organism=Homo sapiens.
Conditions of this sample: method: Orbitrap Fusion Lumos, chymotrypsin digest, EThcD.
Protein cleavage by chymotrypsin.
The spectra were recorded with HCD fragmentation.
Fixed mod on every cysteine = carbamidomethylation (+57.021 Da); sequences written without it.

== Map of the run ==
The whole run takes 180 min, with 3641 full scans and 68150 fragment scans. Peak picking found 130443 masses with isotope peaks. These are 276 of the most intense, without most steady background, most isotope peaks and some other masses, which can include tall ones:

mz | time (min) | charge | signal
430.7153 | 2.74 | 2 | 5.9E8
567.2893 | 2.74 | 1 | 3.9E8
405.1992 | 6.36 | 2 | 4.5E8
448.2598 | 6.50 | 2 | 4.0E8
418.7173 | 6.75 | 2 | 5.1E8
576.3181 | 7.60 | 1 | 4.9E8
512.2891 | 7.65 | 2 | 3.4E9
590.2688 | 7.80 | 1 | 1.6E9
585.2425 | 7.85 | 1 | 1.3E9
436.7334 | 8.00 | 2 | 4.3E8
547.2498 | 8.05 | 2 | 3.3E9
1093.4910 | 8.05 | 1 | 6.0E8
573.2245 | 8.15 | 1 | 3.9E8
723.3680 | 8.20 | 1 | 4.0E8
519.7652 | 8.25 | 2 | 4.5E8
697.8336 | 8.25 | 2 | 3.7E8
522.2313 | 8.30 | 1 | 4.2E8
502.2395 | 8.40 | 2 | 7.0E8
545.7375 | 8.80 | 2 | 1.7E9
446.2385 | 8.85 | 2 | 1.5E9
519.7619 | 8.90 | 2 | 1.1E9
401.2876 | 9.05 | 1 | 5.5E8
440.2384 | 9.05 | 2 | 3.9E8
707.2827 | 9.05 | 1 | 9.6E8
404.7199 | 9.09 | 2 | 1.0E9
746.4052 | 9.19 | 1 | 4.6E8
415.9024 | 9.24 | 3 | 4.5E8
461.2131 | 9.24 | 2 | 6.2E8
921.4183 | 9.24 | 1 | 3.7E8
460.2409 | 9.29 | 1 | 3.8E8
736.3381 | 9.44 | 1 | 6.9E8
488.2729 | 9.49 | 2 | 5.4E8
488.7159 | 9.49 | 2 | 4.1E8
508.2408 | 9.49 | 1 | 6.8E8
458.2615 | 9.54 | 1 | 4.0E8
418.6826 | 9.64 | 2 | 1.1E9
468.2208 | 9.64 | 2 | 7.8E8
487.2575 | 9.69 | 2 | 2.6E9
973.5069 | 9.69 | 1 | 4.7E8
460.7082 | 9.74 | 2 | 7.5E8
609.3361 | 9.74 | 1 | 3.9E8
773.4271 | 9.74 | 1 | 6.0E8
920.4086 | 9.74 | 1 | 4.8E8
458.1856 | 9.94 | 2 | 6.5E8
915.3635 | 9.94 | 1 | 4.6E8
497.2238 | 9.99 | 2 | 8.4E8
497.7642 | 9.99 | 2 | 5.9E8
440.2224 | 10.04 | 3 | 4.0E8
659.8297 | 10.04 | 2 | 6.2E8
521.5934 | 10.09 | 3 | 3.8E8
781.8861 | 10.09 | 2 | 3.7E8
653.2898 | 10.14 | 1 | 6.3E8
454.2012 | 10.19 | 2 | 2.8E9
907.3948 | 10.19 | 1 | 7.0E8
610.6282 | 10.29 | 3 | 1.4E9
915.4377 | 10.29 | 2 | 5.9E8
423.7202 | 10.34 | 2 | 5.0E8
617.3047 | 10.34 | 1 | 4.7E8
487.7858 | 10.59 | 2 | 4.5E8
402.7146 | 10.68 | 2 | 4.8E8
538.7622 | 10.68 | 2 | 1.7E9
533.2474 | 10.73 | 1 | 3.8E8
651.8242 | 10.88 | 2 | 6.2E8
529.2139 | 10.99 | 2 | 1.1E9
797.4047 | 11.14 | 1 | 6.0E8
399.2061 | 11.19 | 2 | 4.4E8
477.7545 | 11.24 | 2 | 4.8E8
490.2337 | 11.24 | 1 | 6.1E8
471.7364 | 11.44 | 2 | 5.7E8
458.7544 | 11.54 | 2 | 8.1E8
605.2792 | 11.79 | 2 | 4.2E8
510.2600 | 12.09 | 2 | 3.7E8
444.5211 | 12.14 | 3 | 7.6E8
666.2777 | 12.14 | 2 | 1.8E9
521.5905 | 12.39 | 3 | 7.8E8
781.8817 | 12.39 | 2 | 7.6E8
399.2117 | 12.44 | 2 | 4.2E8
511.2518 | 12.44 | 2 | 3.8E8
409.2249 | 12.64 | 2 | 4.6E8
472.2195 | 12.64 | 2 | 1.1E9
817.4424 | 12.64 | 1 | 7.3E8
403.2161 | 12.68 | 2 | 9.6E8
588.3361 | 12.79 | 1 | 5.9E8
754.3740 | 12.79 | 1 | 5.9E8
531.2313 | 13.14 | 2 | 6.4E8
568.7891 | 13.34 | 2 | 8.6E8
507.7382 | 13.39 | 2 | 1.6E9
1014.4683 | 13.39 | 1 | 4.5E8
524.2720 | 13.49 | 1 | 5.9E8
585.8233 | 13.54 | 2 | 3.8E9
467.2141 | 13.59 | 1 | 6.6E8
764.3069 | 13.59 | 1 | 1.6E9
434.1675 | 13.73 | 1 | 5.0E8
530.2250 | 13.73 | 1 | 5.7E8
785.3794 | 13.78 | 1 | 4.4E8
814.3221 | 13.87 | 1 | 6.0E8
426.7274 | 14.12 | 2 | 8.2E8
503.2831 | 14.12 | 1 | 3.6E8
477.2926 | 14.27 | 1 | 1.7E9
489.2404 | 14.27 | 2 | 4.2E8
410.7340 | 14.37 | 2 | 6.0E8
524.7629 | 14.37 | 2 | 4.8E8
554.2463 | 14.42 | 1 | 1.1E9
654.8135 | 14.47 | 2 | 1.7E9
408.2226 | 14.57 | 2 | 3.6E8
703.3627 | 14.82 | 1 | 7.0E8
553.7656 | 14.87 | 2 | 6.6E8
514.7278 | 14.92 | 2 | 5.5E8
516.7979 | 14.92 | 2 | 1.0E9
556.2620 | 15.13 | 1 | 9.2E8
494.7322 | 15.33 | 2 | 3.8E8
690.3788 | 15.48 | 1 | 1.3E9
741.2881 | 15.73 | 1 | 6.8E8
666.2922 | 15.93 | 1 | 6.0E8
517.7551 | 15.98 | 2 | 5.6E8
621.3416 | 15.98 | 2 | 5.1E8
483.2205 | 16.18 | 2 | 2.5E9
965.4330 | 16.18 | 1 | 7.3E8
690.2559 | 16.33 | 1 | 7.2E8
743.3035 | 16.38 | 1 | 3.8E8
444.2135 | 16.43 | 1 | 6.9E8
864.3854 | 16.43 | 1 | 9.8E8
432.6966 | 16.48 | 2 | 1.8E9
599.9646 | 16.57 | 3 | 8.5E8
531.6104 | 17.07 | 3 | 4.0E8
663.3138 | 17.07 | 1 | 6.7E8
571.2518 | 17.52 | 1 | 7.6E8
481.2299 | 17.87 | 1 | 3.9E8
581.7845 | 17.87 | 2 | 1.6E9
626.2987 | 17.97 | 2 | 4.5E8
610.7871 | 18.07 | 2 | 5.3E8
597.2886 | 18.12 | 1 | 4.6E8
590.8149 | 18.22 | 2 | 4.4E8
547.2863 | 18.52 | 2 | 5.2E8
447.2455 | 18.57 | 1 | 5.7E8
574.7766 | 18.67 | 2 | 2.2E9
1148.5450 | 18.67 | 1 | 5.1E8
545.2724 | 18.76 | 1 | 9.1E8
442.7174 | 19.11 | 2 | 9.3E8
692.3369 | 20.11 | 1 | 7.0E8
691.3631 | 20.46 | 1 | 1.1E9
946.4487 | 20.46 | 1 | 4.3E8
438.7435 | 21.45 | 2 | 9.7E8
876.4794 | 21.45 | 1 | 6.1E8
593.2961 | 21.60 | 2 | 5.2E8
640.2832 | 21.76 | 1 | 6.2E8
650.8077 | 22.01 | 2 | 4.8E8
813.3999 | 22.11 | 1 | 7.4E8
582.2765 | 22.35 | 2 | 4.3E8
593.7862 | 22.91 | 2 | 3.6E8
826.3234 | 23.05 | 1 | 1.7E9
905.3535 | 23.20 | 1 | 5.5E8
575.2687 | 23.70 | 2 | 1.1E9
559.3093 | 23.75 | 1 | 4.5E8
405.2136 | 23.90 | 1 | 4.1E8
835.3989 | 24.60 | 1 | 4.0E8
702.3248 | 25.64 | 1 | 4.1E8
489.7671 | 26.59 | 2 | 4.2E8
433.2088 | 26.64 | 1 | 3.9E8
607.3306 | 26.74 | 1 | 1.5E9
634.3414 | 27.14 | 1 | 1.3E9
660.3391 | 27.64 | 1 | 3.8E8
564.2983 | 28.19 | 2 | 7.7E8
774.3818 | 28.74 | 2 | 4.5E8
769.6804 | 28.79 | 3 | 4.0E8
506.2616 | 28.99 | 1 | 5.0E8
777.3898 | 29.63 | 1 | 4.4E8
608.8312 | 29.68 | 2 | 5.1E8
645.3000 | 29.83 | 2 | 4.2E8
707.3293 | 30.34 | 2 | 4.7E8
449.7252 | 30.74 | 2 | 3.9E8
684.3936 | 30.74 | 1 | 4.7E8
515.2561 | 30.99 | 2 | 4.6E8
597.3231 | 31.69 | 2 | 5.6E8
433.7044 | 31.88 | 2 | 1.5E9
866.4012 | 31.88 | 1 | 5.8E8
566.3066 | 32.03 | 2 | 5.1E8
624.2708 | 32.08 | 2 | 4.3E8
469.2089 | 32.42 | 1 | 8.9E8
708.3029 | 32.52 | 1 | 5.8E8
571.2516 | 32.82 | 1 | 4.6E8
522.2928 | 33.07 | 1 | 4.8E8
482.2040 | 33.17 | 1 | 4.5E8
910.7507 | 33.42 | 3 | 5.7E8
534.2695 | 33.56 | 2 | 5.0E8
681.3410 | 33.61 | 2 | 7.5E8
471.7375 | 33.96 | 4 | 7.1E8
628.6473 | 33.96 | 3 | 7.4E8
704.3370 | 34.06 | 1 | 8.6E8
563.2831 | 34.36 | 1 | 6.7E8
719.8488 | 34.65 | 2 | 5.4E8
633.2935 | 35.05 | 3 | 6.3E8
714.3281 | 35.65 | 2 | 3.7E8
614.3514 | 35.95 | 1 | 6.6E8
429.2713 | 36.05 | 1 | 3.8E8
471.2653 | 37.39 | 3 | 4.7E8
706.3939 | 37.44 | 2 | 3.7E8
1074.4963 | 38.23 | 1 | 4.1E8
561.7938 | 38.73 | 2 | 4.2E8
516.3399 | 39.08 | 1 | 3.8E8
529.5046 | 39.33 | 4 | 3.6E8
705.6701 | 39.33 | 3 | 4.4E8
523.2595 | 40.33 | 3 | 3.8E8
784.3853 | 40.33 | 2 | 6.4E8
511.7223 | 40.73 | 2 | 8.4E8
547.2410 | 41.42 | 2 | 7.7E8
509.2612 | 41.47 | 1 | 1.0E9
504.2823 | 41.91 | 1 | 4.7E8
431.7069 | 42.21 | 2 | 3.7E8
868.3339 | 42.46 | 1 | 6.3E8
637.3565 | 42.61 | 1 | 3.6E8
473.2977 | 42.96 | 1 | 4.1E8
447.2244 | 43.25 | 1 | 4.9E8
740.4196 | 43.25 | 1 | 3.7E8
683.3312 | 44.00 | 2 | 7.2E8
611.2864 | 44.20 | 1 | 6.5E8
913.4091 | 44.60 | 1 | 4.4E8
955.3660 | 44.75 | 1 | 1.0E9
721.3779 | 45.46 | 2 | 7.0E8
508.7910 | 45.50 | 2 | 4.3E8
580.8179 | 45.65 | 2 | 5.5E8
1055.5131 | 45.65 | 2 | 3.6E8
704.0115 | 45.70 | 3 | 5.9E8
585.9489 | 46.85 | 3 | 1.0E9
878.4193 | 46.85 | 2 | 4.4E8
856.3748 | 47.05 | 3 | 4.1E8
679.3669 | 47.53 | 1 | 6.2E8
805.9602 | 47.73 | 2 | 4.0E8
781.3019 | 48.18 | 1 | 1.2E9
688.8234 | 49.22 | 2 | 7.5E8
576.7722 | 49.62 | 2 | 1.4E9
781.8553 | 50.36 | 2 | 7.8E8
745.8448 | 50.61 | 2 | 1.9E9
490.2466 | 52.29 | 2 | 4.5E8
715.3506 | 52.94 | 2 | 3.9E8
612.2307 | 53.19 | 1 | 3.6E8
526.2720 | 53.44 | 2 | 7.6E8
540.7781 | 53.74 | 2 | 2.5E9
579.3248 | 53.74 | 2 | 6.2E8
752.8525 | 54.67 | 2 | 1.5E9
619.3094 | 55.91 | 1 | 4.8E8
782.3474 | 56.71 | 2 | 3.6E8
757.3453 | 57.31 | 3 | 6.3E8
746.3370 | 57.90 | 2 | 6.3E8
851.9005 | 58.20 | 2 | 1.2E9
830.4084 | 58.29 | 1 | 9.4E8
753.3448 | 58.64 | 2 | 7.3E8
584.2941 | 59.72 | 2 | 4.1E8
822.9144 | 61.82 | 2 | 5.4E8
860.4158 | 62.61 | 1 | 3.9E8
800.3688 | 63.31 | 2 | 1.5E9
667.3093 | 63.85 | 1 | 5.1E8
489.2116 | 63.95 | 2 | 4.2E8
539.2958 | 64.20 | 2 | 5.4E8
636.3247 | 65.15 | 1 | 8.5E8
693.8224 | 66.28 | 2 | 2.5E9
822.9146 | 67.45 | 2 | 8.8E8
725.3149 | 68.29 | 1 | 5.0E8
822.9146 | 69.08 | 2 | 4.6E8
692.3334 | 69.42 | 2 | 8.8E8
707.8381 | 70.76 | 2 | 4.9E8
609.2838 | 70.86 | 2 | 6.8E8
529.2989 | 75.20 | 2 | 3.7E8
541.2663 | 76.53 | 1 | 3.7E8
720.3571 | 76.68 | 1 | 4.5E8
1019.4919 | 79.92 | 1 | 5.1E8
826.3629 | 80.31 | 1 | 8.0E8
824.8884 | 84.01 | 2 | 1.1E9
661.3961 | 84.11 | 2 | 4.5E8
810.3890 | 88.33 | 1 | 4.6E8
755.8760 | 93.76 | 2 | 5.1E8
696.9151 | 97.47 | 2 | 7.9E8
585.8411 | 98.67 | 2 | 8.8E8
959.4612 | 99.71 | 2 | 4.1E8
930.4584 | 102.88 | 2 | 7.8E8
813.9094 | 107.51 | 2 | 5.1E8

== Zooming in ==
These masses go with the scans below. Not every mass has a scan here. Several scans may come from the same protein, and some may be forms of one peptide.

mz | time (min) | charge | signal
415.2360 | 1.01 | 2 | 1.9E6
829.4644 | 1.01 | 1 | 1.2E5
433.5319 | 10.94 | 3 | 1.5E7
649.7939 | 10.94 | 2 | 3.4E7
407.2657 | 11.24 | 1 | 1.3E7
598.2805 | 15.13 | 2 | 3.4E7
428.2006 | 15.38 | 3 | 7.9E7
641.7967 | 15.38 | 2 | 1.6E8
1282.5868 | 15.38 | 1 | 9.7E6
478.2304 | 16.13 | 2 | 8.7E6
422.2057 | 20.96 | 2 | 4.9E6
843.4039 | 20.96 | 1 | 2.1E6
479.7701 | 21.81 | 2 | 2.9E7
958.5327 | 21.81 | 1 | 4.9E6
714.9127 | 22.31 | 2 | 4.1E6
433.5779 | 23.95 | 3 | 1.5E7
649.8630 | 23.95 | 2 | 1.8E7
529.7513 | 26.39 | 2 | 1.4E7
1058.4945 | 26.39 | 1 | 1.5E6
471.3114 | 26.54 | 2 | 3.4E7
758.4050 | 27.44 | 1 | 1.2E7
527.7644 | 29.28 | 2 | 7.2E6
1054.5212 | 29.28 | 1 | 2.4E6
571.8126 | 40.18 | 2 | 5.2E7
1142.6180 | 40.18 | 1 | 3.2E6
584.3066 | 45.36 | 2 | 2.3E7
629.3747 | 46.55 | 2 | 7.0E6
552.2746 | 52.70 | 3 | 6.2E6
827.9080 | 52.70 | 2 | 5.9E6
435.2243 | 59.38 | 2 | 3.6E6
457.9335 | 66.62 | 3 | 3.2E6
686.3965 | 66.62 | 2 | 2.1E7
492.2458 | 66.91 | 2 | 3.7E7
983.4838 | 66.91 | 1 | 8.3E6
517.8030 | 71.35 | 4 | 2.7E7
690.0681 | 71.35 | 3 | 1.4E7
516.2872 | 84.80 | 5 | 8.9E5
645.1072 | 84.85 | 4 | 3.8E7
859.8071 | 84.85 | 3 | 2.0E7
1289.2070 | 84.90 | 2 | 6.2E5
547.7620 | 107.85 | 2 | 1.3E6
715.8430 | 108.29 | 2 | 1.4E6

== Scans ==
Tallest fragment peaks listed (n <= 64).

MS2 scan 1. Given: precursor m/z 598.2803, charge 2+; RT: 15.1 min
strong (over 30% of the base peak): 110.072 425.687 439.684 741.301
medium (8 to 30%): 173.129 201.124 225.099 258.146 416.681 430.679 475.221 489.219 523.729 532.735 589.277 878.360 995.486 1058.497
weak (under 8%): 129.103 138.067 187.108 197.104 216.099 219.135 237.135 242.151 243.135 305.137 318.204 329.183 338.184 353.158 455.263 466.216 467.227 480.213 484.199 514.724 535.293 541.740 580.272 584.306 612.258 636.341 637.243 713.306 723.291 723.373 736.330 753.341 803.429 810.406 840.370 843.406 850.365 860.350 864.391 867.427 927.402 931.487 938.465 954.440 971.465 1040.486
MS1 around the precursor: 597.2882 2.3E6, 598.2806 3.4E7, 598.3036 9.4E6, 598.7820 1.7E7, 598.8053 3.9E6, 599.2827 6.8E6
Labelled peaks:
219.135  y(2)
318.204  y(3)
455.263  y(4)
584.306  y(5)
843.406  y(7)
971.465  y(8)
1058.497  y(9)
225.099  b(2)
353.158  b(3)
484.199  b(4)
612.258  b(5)
741.301  b(6)
878.360  b(7)
439.684  b(7)(2+)
489.219  b(8)(2+)
532.735  b(9)(2+)
201.124  y(2)-H2O
954.440  y(8)-NH3
1040.486  y(9)-H2O
723.291  b(6)-H2O
860.350  b(7)-H2O
430.679  b(7)-H2O(2+)
480.213  b(8)-H2O(2+)
523.729  b(9)-H2O(2+)
197.104  a(2)
713.306  a(6)
850.365  a(7)
589.277  prec-H2O(2+)
187.108  int(VS)
216.099  int(SQ)
237.135  int(HV)
110.072  immonium H
Peptide candidates:
#1 HSQMQEHVSL	99%

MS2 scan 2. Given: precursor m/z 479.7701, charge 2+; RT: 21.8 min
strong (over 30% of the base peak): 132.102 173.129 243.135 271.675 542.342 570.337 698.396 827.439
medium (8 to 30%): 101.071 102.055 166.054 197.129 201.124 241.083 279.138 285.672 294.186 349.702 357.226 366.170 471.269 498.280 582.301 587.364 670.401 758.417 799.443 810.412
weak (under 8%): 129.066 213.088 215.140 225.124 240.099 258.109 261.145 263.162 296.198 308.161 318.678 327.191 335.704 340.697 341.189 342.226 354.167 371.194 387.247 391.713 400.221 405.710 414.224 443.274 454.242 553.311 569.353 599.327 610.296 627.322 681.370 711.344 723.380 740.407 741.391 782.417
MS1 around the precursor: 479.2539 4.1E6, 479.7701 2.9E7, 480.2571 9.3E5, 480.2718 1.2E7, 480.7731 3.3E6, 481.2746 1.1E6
Labelled peaks:
132.102  y(1)
261.145  y(2)
758.417  y(6)
201.124  b(2)
357.226  b(3)
471.269  b(4)
570.337  b(5)
285.672  b(5)(2+)
698.396  b(6)
349.702  b(6)(2+)
827.439  b(7)
414.224  b(7)(2+)
243.135  y(2)-H2O
371.194  y(3)-H2O
740.407  y(6)-H2O
741.391  y(6)-NH3
454.242  b(4)-NH3
553.311  b(5)-NH3
681.370  b(6)-NH3
340.697  b(6)-H2O(2+)
341.189  b(6)-NH3(2+)
810.412  b(7)-NH3
405.710  b(7)-NH3(2+)
173.129  a(2)
443.274  a(4)
542.342  a(5)
670.401  a(6)
799.443  a(7)
240.099  int(QE-H2O)
258.109  int(QE)
498.280  int(RNVQ)
101.071  immonium Q
102.055  immonium E
Peptide candidates:
#1 SIRNVQEL	99%

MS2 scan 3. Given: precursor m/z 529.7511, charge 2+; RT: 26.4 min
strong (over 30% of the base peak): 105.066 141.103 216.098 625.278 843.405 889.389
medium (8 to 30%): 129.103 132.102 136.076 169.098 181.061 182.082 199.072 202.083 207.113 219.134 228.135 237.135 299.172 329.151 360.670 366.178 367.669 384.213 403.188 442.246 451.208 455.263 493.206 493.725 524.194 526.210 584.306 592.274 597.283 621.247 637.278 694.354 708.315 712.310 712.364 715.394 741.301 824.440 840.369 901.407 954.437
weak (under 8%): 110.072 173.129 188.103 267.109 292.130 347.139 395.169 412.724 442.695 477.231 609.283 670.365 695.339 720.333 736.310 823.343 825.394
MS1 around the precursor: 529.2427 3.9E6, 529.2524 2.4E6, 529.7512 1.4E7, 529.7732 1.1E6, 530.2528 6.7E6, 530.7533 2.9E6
Relative to scan 1, this peptide measures about 137.06 Da lighter. The peaks in common include scan 1's y(2), y(4), y(5) and y(7). Shifted by that mass: scan 1's b(3) to 216.098 (b(2) here), b(4) to 347.139 (b(3) here), b(7) to 741.301 (b(6) here).
Labelled peaks:
132.102  y(1)
219.134  y(2)
455.263  y(4)
228.135  y(4)(2+)
584.306  y(5)
712.364  y(6)
843.405  y(7)
216.098  b(2)
347.139  b(3)
741.301  b(6)
840.369  b(7)
694.354  y(6)-H2O
695.339  y(6)-NH3
825.394  y(7)-H2O
954.437  y(8)-NH3
477.231  y(8)-H2O(2+)
199.072  b(2)-NH3
823.343  b(7)-NH3
188.103  a(2)
366.178  int(EHV)
395.169  int(QEH)
526.210  int(MQEH)
110.072  immonium H
Peptide candidates:
#1 SQMQEHVSL	99%

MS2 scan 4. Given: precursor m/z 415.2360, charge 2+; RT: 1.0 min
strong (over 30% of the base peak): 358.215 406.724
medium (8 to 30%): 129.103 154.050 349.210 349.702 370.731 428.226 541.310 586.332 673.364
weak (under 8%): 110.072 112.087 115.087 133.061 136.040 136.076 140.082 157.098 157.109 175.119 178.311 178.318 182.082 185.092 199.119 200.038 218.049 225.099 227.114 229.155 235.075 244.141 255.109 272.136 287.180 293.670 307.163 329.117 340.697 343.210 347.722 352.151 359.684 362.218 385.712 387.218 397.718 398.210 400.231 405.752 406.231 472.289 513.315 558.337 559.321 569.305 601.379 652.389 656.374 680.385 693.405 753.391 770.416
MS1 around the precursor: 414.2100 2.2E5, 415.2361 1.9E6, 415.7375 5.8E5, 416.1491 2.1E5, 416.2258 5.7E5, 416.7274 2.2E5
Labelled peaks:
133.061  y(1)
586.332  y(5)
293.670  y(5)(2+)
673.364  y(6)
244.141  b(2)
428.226  b(4)
541.310  b(5)
349.210  b(6)(2+)
272.136  y(2)-NH3
569.305  y(5)-NH3
227.114  b(2)-NH3
680.385  b(6)-NH3
340.697  b(6)-NH3(2+)
400.231  a(4)
513.315  a(5)
406.231  prec-H2O(2+)
406.724  prec-NH3(2+)
112.087  immonium R-NH3
Peptide candidates:
#1 RSPSIRN	99%

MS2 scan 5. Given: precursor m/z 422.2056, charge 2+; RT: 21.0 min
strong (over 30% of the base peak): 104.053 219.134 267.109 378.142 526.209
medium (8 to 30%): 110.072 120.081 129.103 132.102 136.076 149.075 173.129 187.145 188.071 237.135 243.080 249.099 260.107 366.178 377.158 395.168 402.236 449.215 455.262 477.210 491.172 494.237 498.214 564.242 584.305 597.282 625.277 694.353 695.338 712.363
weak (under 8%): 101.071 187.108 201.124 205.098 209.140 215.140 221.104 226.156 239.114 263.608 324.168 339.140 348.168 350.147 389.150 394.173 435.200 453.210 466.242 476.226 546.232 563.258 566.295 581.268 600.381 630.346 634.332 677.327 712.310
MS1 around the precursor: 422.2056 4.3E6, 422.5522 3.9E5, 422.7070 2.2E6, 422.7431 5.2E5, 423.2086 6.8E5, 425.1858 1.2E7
Relative to scan 3, this peptide measures about 215.09 Da lighter. The peaks in common include that scan's y(1), y(2), y(4), y(5) and y(6). Shifted by that mass: scan 3's b(6) to 526.209 (b(4) here), b(7) to 625.277 (b(5) here).
Labelled peaks:
132.102  y(1)
219.134  y(2)
455.262  y(4)
584.305  y(5)
712.363  y(6)
260.107  b(2)
389.150  b(3)
526.209  b(4)
263.608  b(4)(2+)
625.277  b(5)
712.310  b(6)
201.124  y(2)-H2O
566.295  y(5)-H2O
694.353  y(6)-H2O
695.338  y(6)-NH3
243.080  b(2)-NH3
498.214  a(4)
597.282  a(5)
187.108  int(VS)
209.140  int(HV-CO)
237.135  int(HV)
239.114  int(EH-CO)
249.099  int(EH-H2O)
267.109  int(EH)
324.168  int(HVS)
348.168  int(EHV-H2O)
366.178  int(EHV)
377.158  int(QEH-H2O)
395.168  int(QEH)
453.210  int(EHVS)
494.237  int(QEHV)
101.071  immonium Q
104.053  immonium M
110.072  immonium H
Peptide candidates:
#1 MQEHVSL	99%

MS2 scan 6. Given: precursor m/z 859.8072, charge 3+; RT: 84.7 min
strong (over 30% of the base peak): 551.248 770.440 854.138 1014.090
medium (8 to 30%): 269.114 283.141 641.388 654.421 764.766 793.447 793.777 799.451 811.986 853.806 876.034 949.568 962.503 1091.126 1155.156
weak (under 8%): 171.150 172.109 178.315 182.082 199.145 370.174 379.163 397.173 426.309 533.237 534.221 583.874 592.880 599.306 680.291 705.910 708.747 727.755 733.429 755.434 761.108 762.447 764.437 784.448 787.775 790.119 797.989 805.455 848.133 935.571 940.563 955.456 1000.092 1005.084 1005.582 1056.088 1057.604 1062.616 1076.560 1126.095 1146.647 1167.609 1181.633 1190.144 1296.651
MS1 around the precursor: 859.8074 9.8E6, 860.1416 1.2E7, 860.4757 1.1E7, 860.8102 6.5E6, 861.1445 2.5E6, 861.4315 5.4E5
Labelled peaks:
182.082  y(1)
269.114  y(2)
397.173  y(3)
551.248  y(5)
680.291  y(6)
955.456  y(8)
1167.609  y(10)
1296.651  y(11)
962.503  y(16)(2+)
1076.560  y(18)(2+)
1126.095  y(19)(2+)
1190.144  y(20)(2+)
199.145  b(2)
426.309  b(4)
654.421  b(6)
583.874  b(10)(2+)
641.388  b(11)(2+)
705.910  b(12)(2+)
762.447  b(13)(2+)
811.986  b(14)(2+)
876.034  b(15)(2+)
949.568  b(16)(2+)
1014.090  b(17)(2+)
1062.616  b(18)(2+)
1091.126  b(19)(2+)
1155.156  b(20)(2+)
379.163  y(3)-H2O
533.237  y(5)-H2O
534.221  y(5)-NH3
1181.633  y(20)-NH3(2+)
940.563  b(16)-H2O(2+)
1005.084  b(17)-H2O(2+)
1005.582  b(17)-NH3(2+)
1146.647  b(20)-NH3(2+)
171.150  a(2)
853.806  prec-H2O(3+)
854.138  prec-NH3(3+)
283.141  int(PGQ)
370.174  int(PGQS)
Peptide candidates:
#1 VVKVIDRLSRDELVKFEPGQSY	99%

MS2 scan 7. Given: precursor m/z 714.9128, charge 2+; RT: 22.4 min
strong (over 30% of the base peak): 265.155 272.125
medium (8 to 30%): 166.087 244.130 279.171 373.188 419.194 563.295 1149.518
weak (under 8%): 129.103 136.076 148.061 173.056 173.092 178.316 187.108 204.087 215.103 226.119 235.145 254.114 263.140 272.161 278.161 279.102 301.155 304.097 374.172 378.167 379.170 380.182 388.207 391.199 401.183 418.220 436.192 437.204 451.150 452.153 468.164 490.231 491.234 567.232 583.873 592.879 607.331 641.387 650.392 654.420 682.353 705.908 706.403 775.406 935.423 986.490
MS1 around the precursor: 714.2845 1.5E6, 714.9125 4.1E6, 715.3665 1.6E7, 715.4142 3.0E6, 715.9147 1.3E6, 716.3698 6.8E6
Compared with scan 6, this peptide measures about 1148.59 Da lighter. Recurring here: that scan's b(6), b(10)(2+) and b(11)(2+). Moved by the same mass, divided by the ion's charge: scan 6's y(11) to 148.061 (y(1) here), y(16)(2+) to 388.207 (y(6)(2+) here).
Labelled peaks:
148.061  y(1)
419.194  y(3)
775.406  y(6)
388.207  y(6)(2+)
654.420  b(6)
583.873  b(10)(2+)
641.387  b(11)(2+)
401.183  y(3)-H2O
437.204  y(7)-NH3(2+)
986.490  y(8)-NH3
607.331  y(10)-NH3(2+)
705.908  prec-H2O(2+)
706.403  prec-NH3(2+)
Peptide candidates:
#1 VVKVIDRLSRDE	65%

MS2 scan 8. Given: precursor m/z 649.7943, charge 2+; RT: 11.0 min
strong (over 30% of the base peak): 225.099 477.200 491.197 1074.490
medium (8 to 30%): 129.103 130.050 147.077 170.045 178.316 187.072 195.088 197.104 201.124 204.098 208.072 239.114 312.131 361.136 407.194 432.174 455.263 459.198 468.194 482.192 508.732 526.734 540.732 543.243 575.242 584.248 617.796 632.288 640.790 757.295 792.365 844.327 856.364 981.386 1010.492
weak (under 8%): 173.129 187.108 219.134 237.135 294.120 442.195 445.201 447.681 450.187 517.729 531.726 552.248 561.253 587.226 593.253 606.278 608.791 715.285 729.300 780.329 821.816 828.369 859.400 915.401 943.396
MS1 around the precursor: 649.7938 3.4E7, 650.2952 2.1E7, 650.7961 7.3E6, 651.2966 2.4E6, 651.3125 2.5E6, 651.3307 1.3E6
Against scan 1, this peptide measures about 103.03 Da heavier. Recurring here: scan 1's y(2) and y(4). Moved by the same mass, divided by the ion's charge: that scan's b(4) to 587.226 (b(5) here), b(5) to 715.285 (b(6) here), b(6) to 844.327 (b(7) here), b(7) to 981.386 (b(8) here), b(7)(2+) to 491.197 (b(8)(2+) here).
Labelled peaks:
219.134  y(2)
455.263  y(4)
859.400  y(7)
1074.490  y(9)
606.278  y(10)(2+)
225.099  b(2)
312.131  b(3)
587.226  b(5)
294.120  b(5)(2+)
715.285  b(6)
844.327  b(7)
981.386  b(8)
491.197  b(8)(2+)
540.732  b(9)(2+)
584.248  b(10)(2+)
201.124  y(2)-H2O
1010.492  y(9)-CH4SO
780.329  b(7)-CH4SO
482.192  b(8)-H2O(2+)
531.726  b(9)-H2O(2+)
575.242  b(10)-H2O(2+)
197.104  a(2)
617.796  prec-CH4SO(2+)
640.790  prec-H2O(2+)
187.108  int(VS)
237.135  int(HV)
Peptide candidates:
#1 SHSQM[Oxidation]QEHVSL	99%

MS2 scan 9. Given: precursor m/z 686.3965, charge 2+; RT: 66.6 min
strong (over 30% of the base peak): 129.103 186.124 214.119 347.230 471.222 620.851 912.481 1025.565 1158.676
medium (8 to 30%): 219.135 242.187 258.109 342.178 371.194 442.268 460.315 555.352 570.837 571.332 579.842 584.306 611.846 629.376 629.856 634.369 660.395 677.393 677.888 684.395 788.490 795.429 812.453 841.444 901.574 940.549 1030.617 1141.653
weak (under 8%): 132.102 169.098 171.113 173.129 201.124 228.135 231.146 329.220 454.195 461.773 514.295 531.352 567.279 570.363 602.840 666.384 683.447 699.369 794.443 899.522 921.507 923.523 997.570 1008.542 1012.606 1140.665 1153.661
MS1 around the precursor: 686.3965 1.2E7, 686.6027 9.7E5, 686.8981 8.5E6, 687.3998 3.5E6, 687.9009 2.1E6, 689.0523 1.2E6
Labelled peaks:
132.102  y(1)
219.135  y(2)
347.230  y(3)
460.315  y(4)
531.352  y(5)
660.395  y(6)
788.490  y(7)
901.574  y(8)
1030.617  y(9)
1158.676  y(10)
579.842  y(10)(2+)
629.376  y(11)(2+)
214.119  b(2)
342.178  b(3)
471.222  b(4)
584.306  b(5)
841.444  b(7)
912.481  b(8)
1025.565  b(9)
1153.661  b(10)
620.851  b(11)(2+)
201.124  y(2)-H2O
329.220  y(3)-H2O
1012.606  y(9)-H2O
1140.665  y(10)-H2O
1141.653  y(10)-NH3
570.837  y(10)-H2O(2+)
571.332  y(10)-NH3(2+)
454.195  b(4)-NH3
567.279  b(5)-NH3
1008.542  b(9)-NH3
611.846  b(11)-H2O(2+)
186.124  a(2)
997.570  a(9)
677.393  prec-H2O(2+)
677.888  prec-NH3(2+)
228.135  int(VQ)
242.187  int(LK)
258.109  int(QE)
371.194  int(QEL)
442.268  int(LKEA)
Peptide candidates:
#1 NVQELKEAIKSL	99%

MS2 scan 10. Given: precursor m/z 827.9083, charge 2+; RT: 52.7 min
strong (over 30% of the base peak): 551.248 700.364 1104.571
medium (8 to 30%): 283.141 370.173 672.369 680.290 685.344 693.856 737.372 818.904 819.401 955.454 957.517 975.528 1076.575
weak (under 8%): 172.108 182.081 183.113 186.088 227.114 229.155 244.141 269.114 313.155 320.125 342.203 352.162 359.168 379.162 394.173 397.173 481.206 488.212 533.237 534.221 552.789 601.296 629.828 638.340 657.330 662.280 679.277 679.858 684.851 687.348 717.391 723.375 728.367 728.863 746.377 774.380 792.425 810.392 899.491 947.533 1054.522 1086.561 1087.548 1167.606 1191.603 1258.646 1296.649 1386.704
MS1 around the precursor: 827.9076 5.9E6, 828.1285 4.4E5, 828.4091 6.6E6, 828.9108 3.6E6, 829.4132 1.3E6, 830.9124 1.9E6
Against scan 6, this peptide measures about 922.60 Da lighter. Recurring here: scan 6's y(1), y(2), y(3), y(5), y(6), y(8), y(10) and y(11). Shifted by that mass, divided by the ion's charge: that scan's b(17)(2+) to 552.789 (b(9)(2+) here), b(19)(2+) to 629.828 (b(11)(2+) here), b(20)(2+) to 693.856 (b(12)(2+) here).
Labelled peaks:
182.081  y(1)
269.114  y(2)
397.173  y(3)
551.248  y(5)
680.290  y(6)
955.454  y(8)
1054.522  y(9)
1167.606  y(10)
1296.649  y(11)
244.141  b(2)
359.168  b(3)
488.212  b(4)
601.296  b(5)
700.364  b(6)
975.528  b(8)
1104.571  b(9)
552.789  b(9)(2+)
1258.646  b(11)
629.828  b(11)(2+)
1386.704  b(12)
693.856  b(12)(2+)
737.372  b(13)(2+)
379.162  y(3)-H2O
533.237  y(5)-H2O
534.221  y(5)-NH3
662.280  y(6)-H2O
227.114  b(2)-NH3
957.517  b(8)-H2O
1086.561  b(9)-H2O
1087.548  b(9)-NH3
684.851  b(12)-H2O(2+)
685.344  b(12)-NH3(2+)
728.367  b(13)-H2O(2+)
728.863  b(13)-NH3(2+)
672.369  a(6)
947.533  a(8)
1076.575  a(9)
818.904  prec-H2O(2+)
819.401  prec-NH3(2+)
186.088  int(GQ)
283.141  int(PGQ)
342.203  int(ELV)
370.173  int(PGQS)
Peptide candidates:
#1 SRDELVKFEPGQSY	99%

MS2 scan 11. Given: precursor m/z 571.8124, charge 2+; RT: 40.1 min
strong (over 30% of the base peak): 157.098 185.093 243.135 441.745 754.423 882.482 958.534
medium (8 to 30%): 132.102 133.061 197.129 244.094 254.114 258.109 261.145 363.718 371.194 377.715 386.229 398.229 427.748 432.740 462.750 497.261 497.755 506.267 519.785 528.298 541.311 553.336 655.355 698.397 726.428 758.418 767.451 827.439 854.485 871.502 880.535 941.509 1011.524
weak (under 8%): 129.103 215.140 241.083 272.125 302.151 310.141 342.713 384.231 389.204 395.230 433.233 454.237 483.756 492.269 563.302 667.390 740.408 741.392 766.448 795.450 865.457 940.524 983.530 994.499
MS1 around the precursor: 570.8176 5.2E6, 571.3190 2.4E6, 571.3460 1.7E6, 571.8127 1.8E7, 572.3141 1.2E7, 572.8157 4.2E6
Against scan 2, the neutral mass is about 184.08 Da heavier. Shared peaks include that scan's y(1), y(2) and y(6). Shifted by that mass, divided by the ion's charge: scan 2's b(3) to 541.311 (b(5) here), b(4) to 655.355 (b(6) here), b(5) to 754.423 (b(7) here), b(5)(2+) to 377.715 (b(7)(2+) here), b(6) to 882.482 (b(8) here).
Labelled peaks:
132.102  y(1)
261.145  y(2)
389.204  y(3)
758.418  y(6)
871.502  y(7)
958.534  y(8)
528.298  y(9)(2+)
185.093  b(2)
272.125  b(3)
541.311  b(5)
655.355  b(6)
754.423  b(7)
377.715  b(7)(2+)
882.482  b(8)
441.745  b(8)(2+)
1011.524  b(9)
506.267  b(9)(2+)
243.135  y(2)-H2O
371.194  y(3)-H2O
740.408  y(6)-H2O
741.392  y(6)-NH3
940.524  y(8)-H2O
941.509  y(8)-NH3
519.785  y(9)-NH3(2+)
254.114  b(3)-H2O
865.457  b(8)-NH3
432.740  b(8)-H2O(2+)
433.233  b(8)-NH3(2+)
994.499  b(9)-NH3
497.261  b(9)-H2O(2+)
497.755  b(9)-NH3(2+)
157.098  a(2)
726.428  a(7)
854.485  a(8)
983.530  a(9)
563.302  prec-NH3(2+)
258.109  int(QE)
667.390  int(PSIRNV)
Peptide candidates:
#1 SPSIRNVQEL	99%

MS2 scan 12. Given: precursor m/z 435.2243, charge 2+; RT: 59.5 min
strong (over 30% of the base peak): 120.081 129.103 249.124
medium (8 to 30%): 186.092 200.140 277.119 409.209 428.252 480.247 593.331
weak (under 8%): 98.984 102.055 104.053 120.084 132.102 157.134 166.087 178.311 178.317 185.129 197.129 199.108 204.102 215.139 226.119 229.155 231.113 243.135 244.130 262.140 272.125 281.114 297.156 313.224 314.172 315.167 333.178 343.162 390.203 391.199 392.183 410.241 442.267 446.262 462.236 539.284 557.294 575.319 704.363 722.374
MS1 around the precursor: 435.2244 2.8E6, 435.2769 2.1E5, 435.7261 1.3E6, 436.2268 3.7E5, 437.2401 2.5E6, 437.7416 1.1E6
Labelled peaks:
166.087  y(1)
281.114  y(2)
409.209  y(3)
480.247  y(4)
593.331  y(5)
722.374  y(6)
277.119  b(2)
390.203  b(3)
704.363  b(6)
391.199  y(3)-H2O
392.183  y(3)-NH3
462.236  y(4)-H2O
575.319  y(5)-H2O
249.124  a(2)
157.134  int(IA-CO)
185.129  int(IA)
200.140  int(AK)
215.139  int(EI-CO)
243.135  int(EI)
244.130  int(KD)
313.224  int(IAK)
314.172  int(EIA)
315.167  int(AKD)
428.252  int(IAKD)
442.267  int(EIAK)
102.055  immonium E
120.081  immonium F
Peptide candidates:
#1 FEIAKDF	99%

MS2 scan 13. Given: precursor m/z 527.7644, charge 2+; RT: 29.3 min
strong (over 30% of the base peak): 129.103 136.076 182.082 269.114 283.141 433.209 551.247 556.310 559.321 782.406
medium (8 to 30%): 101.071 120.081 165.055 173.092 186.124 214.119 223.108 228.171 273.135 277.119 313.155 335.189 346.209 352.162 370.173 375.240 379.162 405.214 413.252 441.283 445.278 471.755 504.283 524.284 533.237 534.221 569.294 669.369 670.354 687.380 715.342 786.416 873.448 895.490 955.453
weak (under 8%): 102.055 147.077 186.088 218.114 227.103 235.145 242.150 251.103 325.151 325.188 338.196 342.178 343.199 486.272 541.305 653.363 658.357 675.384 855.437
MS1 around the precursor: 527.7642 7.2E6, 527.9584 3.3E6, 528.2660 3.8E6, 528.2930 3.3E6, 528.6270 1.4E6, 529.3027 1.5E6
Against scan 10, this peptide measures about 600.29 Da lighter. The peaks in common include scan 10's y(1), y(2), y(5) and y(8). Shifted by that mass: scan 10's b(8) to 375.240 (b(3) here), b(9) to 504.283 (b(4) here), b(11) to 658.357 (b(6) here), b(12) to 786.416 (b(7) here).
Labelled peaks:
182.082  y(1)
269.114  y(2)
551.247  y(5)
955.453  y(8)
228.171  b(2)
375.240  b(3)
504.283  b(4)
658.357  b(6)
786.416  b(7)
873.448  b(8)
251.103  y(2)-H2O
379.162  y(3)-H2O
533.237  y(5)-H2O
534.221  y(5)-NH3
486.272  b(4)-H2O
855.437  b(8)-H2O
283.141  int(PGQ)
370.173  int(PGQS)
405.214  int(KFE)
101.071  immonium Q
102.055  immonium E
120.081  immonium F
136.076  immonium Y
Peptide candidates:
#1 VKFEPGQSY	99%

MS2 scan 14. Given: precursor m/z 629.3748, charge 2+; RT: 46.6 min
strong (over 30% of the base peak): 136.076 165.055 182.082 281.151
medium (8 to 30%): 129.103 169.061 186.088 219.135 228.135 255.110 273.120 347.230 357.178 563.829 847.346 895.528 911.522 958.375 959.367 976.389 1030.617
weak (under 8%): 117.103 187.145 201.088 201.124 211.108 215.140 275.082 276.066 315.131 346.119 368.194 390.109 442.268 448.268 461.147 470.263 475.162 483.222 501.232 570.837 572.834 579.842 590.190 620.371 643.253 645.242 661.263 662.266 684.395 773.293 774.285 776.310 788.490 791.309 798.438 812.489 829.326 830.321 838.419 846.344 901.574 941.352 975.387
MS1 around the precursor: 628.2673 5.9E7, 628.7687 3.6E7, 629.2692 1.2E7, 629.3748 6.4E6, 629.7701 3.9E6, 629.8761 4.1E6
Against scan 9, this peptide measures about 114.04 Da lighter. Shared peaks include that scan's y(2), y(3), y(7), y(8), y(9) and y(10)(2+). Moved by the same mass: scan 9's b(3) to 228.135 (b(2) here), b(4) to 357.178 (b(3) here), b(5) to 470.263 (b(4) here), b(8) to 798.438 (b(7) here), b(9) to 911.522 (b(8) here).
Labelled peaks:
219.135  y(2)
347.230  y(3)
788.490  y(7)
901.574  y(8)
1030.617  y(9)
579.842  y(10)(2+)
228.135  b(2)
357.178  b(3)
470.263  b(4)
798.438  b(7)
911.522  b(8)
563.829  b(10)(2+)
201.124  y(2)-H2O
570.837  y(10)-H2O(2+)
211.108  b(2)-NH3
442.268  a(4)
620.371  prec-H2O(2+)
Peptide candidates:
#1 VQELKEAIKSL	99%

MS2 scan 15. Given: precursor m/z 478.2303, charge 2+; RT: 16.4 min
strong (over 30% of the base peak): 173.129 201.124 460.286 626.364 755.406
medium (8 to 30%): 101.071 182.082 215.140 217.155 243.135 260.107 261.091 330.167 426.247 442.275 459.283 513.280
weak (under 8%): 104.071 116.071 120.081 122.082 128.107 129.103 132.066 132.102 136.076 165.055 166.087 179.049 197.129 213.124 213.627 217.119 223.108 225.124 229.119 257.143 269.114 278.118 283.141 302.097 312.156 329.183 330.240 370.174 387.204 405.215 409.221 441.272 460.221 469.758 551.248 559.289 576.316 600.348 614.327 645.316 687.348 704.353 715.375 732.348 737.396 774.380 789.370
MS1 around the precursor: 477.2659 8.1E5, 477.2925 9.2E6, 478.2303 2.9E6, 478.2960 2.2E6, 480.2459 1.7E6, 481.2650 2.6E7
Against scan 13, the neutral mass is about 99.07 Da lighter. Recurring here: scan 13's y(1), y(2) and y(5). Moved by the same mass: that scan's b(4) to 405.215 (b(3) here), b(6) to 559.289 (b(5) here), b(7) to 687.348 (b(6) here), b(8) to 774.380 (b(7) here).
Labelled peaks:
182.082  y(1)
269.114  y(2)
551.248  y(5)
405.215  b(3)
559.289  b(5)
687.348  b(6)
774.380  b(7)
387.204  b(3)-H2O
101.071  immonium Q
120.081  immonium F
136.076  immonium Y
Peptide candidates:
#1 KFEPGQSY	65%

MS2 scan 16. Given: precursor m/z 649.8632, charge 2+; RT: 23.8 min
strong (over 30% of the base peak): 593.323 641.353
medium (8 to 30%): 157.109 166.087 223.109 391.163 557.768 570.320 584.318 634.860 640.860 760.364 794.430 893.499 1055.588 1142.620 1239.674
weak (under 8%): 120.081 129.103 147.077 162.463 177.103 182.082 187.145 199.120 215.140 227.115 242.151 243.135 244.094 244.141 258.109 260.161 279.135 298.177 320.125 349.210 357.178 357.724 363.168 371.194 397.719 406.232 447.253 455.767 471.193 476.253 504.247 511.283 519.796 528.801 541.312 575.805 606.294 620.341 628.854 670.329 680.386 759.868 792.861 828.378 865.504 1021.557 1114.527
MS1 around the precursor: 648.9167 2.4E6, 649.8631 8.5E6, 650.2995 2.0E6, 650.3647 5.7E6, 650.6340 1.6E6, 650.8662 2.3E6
Against scan 11, this peptide measures about 156.10 Da heavier. Moved by the same mass, divided by the ion's charge: that scan's b(7)(2+) to 455.767 (b(8)(2+) here), b(8)(2+) to 519.796 (b(9)(2+) here), b(9)(2+) to 584.318 (b(10)(2+) here).
Labelled peaks:
1055.588  y(9)
1142.620  y(10)
244.141  b(2)
541.312  b(5)
349.210  b(6)(2+)
406.232  b(7)(2+)
455.767  b(8)(2+)
519.796  b(9)(2+)
584.318  b(10)(2+)
243.135  y(2)-H2O
371.194  y(3)-H2O
227.115  b(2)-NH3
680.386  b(6)-NH3
794.430  b(7)-NH3
397.719  b(7)-NH3(2+)
893.499  b(8)-NH3
447.253  b(8)-NH3(2+)
1021.557  b(9)-NH3
511.283  b(9)-NH3(2+)
575.805  b(10)-NH3(2+)
640.860  prec-H2O(2+)
641.353  prec-NH3(2+)
258.109  int(QE)
298.177  int(PSI)
357.178  int(VQE)
Peptide candidates:
#1 RSPSIRNVQEL	99%

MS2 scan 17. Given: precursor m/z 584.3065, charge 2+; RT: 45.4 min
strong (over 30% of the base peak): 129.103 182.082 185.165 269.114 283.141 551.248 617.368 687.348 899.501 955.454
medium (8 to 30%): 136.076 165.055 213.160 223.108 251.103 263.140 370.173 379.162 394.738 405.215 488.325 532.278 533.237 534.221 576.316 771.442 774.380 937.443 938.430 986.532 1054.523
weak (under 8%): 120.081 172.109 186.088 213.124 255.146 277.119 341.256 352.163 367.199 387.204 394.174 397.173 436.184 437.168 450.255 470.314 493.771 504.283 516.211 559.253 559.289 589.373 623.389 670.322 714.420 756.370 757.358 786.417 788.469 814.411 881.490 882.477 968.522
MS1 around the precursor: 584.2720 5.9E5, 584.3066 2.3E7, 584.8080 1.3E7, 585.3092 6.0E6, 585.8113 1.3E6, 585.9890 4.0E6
Compared with scan 13, this peptide measures about 113.08 Da heavier. The peaks in common include that scan's y(1), y(2), y(5) and y(8). Shifted by that mass: that scan's b(2) to 341.256 (b(3) here), b(3) to 488.325 (b(4) here), b(4) to 617.368 (b(5) here), b(6) to 771.442 (b(7) here), b(7) to 899.501 (b(8) here).
Labelled peaks:
182.082  y(1)
269.114  y(2)
397.173  y(3)
551.248  y(5)
955.454  y(8)
1054.523  y(9)
213.160  b(2)
341.256  b(3)
488.325  b(4)
617.368  b(5)
714.420  b(6)
771.442  b(7)
899.501  b(8)
450.255  b(8)(2+)
986.532  b(9)
493.771  b(9)(2+)
251.103  y(2)-H2O
379.162  y(3)-H2O
436.184  y(4)-H2O
437.168  y(4)-NH3
533.237  y(5)-H2O
534.221  y(5)-NH3
937.443  y(8)-H2O
938.430  y(8)-NH3
470.314  b(4)-H2O
881.490  b(8)-H2O
882.477  b(8)-NH3
968.522  b(9)-H2O
185.165  a(2)
589.373  a(5)
186.088  int(GQ)
277.119  int(FE)
283.141  int(PGQ)
370.173  int(PGQS)
387.204  int(KFE-H2O)
405.215  int(KFE)
504.283  int(VKFE)
120.081  immonium F
136.076  immonium Y
Peptide candidates:
#1 LVKFEPGQSY	99%

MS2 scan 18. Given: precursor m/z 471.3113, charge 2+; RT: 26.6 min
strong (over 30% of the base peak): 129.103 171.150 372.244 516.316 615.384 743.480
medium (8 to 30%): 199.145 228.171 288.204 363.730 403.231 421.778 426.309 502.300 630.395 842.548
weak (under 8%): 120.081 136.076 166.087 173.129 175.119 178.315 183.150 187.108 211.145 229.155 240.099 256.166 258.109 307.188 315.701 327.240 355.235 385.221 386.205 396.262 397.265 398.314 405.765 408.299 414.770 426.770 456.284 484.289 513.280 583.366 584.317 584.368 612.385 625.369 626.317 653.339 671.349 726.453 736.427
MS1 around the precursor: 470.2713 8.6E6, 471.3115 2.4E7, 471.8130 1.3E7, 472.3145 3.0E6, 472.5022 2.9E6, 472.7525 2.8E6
Against scan 6, this peptide measures about 1635.79 Da lighter. Recurring here: that scan's b(2) and b(4). Shifted by that mass, divided by the ion's charge: that scan's y(20)(2+) to 372.244 (y(6)(2+) here).
Labelled peaks:
288.204  y(2)
403.231  y(3)
516.316  y(4)
615.384  y(5)
743.480  y(6)
372.244  y(6)(2+)
842.548  y(7)
421.778  y(7)(2+)
199.145  b(2)
327.240  b(3)
426.309  b(4)
405.765  b(7)(2+)
385.221  y(3)-H2O
386.205  y(3)-NH3
726.453  y(6)-NH3
363.730  y(6)-NH3(2+)
408.299  b(4)-H2O
171.150  a(2)
398.314  a(4)
228.171  int(VK)
456.284  int(KVID)
484.289  int(VIDR)
Peptide candidates:
#1 VVKVIDRL	99%

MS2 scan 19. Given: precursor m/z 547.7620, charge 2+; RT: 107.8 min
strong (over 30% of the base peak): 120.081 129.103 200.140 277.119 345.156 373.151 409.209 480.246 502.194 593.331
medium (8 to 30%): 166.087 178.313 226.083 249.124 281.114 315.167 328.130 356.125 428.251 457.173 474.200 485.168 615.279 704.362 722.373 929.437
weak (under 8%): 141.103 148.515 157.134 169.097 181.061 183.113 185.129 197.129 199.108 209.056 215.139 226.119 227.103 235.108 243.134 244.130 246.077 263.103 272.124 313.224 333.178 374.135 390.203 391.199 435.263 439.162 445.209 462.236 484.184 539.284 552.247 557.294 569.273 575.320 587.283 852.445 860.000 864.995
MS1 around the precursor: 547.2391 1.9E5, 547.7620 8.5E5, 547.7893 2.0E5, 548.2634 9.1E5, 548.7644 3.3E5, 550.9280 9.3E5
Against scan 12, this peptide measures about 225.08 Da heavier. Recurring here: that scan's y(1), y(2), y(3), y(4), y(5) and y(6). Shifted by that mass: scan 12's b(2) to 502.194 (b(4) here), b(3) to 615.279 (b(5) here), b(6) to 929.437 (b(8) here).
Labelled peaks:
166.087  y(1)
281.114  y(2)
409.209  y(3)
480.246  y(4)
593.331  y(5)
722.373  y(6)
226.083  b(2)
373.151  b(3)
502.194  b(4)
615.279  b(5)
929.437  b(8)
263.103  y(2)-H2O
391.199  y(3)-H2O
462.236  y(4)-H2O
575.320  y(5)-H2O
704.362  y(6)-H2O
209.056  b(2)-NH3
356.125  b(3)-NH3
484.184  b(4)-H2O
485.168  b(4)-NH3
345.156  a(3)
474.200  a(4)
587.283  a(5)
157.134  int(IA-CO)
185.129  int(IA)
200.140  int(AK)
215.139  int(EI-CO)
243.134  int(EI)
244.130  int(KD)
249.124  int(FE-CO)
277.119  int(FE)
313.224  int(IAK)
315.167  int(AKD)
390.203  int(FEI)
428.251  int(IAKD)
120.081  immonium F
Peptide candidates:
#1 [Gln->pyro-Glu]-QNFEIAKDF	99%

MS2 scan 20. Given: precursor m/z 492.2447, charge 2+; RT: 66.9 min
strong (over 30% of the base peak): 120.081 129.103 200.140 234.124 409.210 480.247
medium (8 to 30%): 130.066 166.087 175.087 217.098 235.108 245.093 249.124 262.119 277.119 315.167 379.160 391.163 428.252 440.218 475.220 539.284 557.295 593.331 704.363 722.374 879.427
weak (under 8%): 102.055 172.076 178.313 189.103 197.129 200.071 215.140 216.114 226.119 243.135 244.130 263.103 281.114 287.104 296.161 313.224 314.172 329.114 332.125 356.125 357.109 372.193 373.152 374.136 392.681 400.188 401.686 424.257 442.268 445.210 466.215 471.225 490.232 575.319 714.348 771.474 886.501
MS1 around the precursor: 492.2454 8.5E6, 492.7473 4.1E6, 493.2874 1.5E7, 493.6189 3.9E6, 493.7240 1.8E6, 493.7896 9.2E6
Compared with scan 12, this peptide measures about 114.04 Da heavier. Shared peaks include scan 12's y(1), y(2), y(3), y(4), y(5) and y(6). Moved by the same mass: scan 12's b(2) to 391.163 (b(3) here).
Labelled peaks:
166.087  y(1)
281.114  y(2)
409.210  y(3)
480.247  y(4)
593.331  y(5)
722.374  y(6)
262.119  b(2)
391.163  b(3)
263.103  y(2)-H2O
575.319  y(5)-H2O
704.363  y(6)-H2O
245.093  b(2)-NH3
373.152  b(3)-H2O
374.136  b(3)-NH3
234.124  a(2)
200.140  int(AK)
215.140  int(EI-CO)
243.135  int(EI)
244.130  int(KD)
249.124  int(FE-CO)
277.119  int(FE)
296.161  int(EIA-H2O)
313.224  int(IAK)
314.172  int(EIA)
315.167  int(AKD)
428.252  int(IAKD)
442.268  int(EIAK)
102.055  immonium E
120.081  immonium F
Peptide candidates:
#1 NFEIAKDF	99%

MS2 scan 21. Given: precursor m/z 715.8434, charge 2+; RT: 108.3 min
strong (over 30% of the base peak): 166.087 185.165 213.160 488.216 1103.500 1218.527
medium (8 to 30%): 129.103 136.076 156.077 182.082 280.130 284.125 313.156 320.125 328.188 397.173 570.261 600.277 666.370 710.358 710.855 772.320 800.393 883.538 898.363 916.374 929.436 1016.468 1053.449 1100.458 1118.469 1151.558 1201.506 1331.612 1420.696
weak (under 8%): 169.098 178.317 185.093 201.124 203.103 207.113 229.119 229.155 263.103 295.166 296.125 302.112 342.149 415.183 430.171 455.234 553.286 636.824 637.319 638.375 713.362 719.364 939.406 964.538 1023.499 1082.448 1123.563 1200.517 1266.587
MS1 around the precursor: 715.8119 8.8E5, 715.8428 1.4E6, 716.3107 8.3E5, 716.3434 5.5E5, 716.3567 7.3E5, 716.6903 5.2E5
Labelled peaks: nothing assigned
Peptide candidates: no reliable match

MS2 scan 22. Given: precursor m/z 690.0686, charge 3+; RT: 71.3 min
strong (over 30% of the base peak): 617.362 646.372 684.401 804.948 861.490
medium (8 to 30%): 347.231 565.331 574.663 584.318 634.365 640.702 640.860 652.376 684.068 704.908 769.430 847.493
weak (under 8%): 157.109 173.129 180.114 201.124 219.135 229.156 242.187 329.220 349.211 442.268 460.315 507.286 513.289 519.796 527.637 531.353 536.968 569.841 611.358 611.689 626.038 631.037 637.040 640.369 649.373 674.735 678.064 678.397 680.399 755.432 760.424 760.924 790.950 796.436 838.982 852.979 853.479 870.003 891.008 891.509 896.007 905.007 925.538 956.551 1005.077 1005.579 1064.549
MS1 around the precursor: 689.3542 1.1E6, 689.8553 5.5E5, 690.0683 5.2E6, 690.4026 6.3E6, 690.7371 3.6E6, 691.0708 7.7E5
Compared with scan 9, the neutral mass is about 696.41 Da heavier. Shared peaks include scan 9's y(2), y(3), y(4) and y(5).
Labelled peaks:
219.135  y(2)
347.231  y(3)
460.315  y(4)
531.353  y(5)
956.551  y(17)(2+)
349.211  b(6)(2+)
519.796  b(9)(2+)
584.318  b(10)(2+)
640.860  b(11)(2+)
704.908  b(12)(2+)
769.430  b(13)(2+)
804.948  b(14)(2+)
861.490  b(15)(2+)
925.538  b(16)(2+)
201.124  y(2)-H2O
329.220  y(3)-H2O
760.424  b(13)-H2O(2+)
760.924  b(13)-NH3(2+)
796.436  b(14)-NH3(2+)
852.979  b(15)-NH3(2+)
684.068  prec-H2O(3+)
684.401  prec-NH3(3+)
242.187  int(LK)
442.268  int(LKEA)
853.479  b(15)-NH3(2+) 13C
Peptide candidates:
#1 RSPSIRNVQELKEAIKSL	99%

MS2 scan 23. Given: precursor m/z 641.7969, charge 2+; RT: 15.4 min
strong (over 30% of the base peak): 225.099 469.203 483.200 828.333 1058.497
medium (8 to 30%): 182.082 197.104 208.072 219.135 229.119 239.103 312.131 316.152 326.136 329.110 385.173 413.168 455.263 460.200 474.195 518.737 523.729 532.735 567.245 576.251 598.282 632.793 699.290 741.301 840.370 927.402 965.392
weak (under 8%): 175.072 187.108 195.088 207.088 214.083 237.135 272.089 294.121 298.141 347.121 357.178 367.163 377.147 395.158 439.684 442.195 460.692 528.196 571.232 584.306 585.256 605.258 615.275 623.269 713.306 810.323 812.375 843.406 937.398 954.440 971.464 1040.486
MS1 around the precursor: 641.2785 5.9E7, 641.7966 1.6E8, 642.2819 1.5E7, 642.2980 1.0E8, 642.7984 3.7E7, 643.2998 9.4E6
Against scan 8, the neutral mass is about 15.99 Da lighter. The peaks in common include scan 8's b(2), b(3), y(2) and y(4). Shifted by that mass, divided by the ion's charge: scan 8's b(5) to 571.232, b(6) to 699.290, b(7) to 828.333, b(8) to 965.392, b(8)(2+) to 483.200.
Labelled peaks:
219.135  y(2)
455.263  y(4)
584.306  y(5)
843.406  y(7)
971.464  y(8)
1058.497  y(9)
598.282  y(10)(2+)
225.099  b(2)
312.131  b(3)
571.232  b(5)
699.290  b(6)
828.333  b(7)
965.392  b(8)
483.200  b(8)(2+)
532.735  b(9)(2+)
576.251  b(10)(2+)
954.440  y(8)-NH3
1040.486  y(9)-H2O
207.088  b(2)-H2O
294.121  b(3)-H2O
810.323  b(7)-H2O
474.195  b(8)-H2O(2+)
523.729  b(9)-H2O(2+)
567.245  b(10)-H2O(2+)
197.104  a(2)
937.398  a(8)
632.793  prec-H2O(2+)
187.108  int(VS)
237.135  int(HV)
Peptide candidates:
#1 SHSQMQEHVSL	99%

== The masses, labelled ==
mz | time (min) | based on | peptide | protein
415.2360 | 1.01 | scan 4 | RSPSIRN | COL6A1
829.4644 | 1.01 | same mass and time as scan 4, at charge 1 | RSPSIRN | COL6A1
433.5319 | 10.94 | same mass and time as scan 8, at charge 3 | SHSQM[Oxidation]QEHVSL | COL6A1
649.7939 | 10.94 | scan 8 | SHSQM[Oxidation]QEHVSL | COL6A1
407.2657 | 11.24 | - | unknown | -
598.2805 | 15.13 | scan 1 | HSQMQEHVSL | COL6A1
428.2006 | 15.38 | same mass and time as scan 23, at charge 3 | SHSQMQEHVSL | COL6A1
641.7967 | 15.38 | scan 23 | SHSQMQEHVSL | COL6A1
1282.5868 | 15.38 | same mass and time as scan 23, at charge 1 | SHSQMQEHVSL | COL6A1
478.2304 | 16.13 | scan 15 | KFEPGQSY (uncertain) | COL6A1, if the peptide is right
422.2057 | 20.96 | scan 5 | MQEHVSL | COL6A1
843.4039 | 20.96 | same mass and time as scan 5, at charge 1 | MQEHVSL | COL6A1
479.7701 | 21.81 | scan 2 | SIRNVQEL | COL6A1
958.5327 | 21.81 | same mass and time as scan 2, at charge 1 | SIRNVQEL | COL6A1
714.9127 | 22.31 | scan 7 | VVKVIDRLSRDE (uncertain) | COL6A1, if the peptide is right
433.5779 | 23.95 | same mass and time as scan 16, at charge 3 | RSPSIRNVQEL | COL6A1
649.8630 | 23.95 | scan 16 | RSPSIRNVQEL | COL6A1
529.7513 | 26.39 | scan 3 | SQMQEHVSL | COL6A1
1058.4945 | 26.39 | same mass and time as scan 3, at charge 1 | SQMQEHVSL | COL6A1
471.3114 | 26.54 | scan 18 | VVKVIDRL | COL6A1
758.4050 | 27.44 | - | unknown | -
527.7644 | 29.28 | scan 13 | VKFEPGQSY | COL6A1
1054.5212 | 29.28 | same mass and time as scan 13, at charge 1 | VKFEPGQSY | COL6A1
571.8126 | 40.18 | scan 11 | SPSIRNVQEL | COL6A1
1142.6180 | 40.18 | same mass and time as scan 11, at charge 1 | SPSIRNVQEL | COL6A1
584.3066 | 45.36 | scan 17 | LVKFEPGQSY | COL6A1
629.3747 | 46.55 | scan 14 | VQELKEAIKSL | COL6A1
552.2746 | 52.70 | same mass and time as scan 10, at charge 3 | SRDELVKFEPGQSY | COL6A1
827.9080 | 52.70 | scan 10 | SRDELVKFEPGQSY | COL6A1
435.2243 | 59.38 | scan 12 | FEIAKDF | COL6A1
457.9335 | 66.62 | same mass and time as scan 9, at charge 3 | NVQELKEAIKSL | COL6A1
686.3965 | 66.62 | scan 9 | NVQELKEAIKSL | COL6A1
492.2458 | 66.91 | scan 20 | NFEIAKDF | COL6A1
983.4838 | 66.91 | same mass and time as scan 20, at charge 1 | NFEIAKDF | COL6A1
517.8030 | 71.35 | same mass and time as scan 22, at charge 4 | RSPSIRNVQELKEAIKSL | COL6A1
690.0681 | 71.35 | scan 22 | RSPSIRNVQELKEAIKSL | COL6A1
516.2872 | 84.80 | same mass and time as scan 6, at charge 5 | VVKVIDRLSRDELVKFEPGQSY | COL6A1
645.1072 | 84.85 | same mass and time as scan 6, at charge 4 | VVKVIDRLSRDELVKFEPGQSY | COL6A1
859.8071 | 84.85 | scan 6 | VVKVIDRLSRDELVKFEPGQSY | COL6A1
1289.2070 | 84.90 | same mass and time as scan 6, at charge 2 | VVKVIDRLSRDELVKFEPGQSY | COL6A1
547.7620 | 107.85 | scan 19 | [Gln->pyro-Glu]-QNFEIAKDF | COL6A1
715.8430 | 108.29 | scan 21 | unknown | -

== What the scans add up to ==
- Scans 1, 2, 3, 4, 5, 6, 8, 9, 10, 11, 12, 13, 14, 16, 17, 18, 19, 20, 22 and 23: 19 peptides of Collagen alpha-1(VI) chain (COL6A1, P12109). These scans cover residues 629-659 and 666-694 of its 1028 residues. Scans 7 and 15 may belong here too.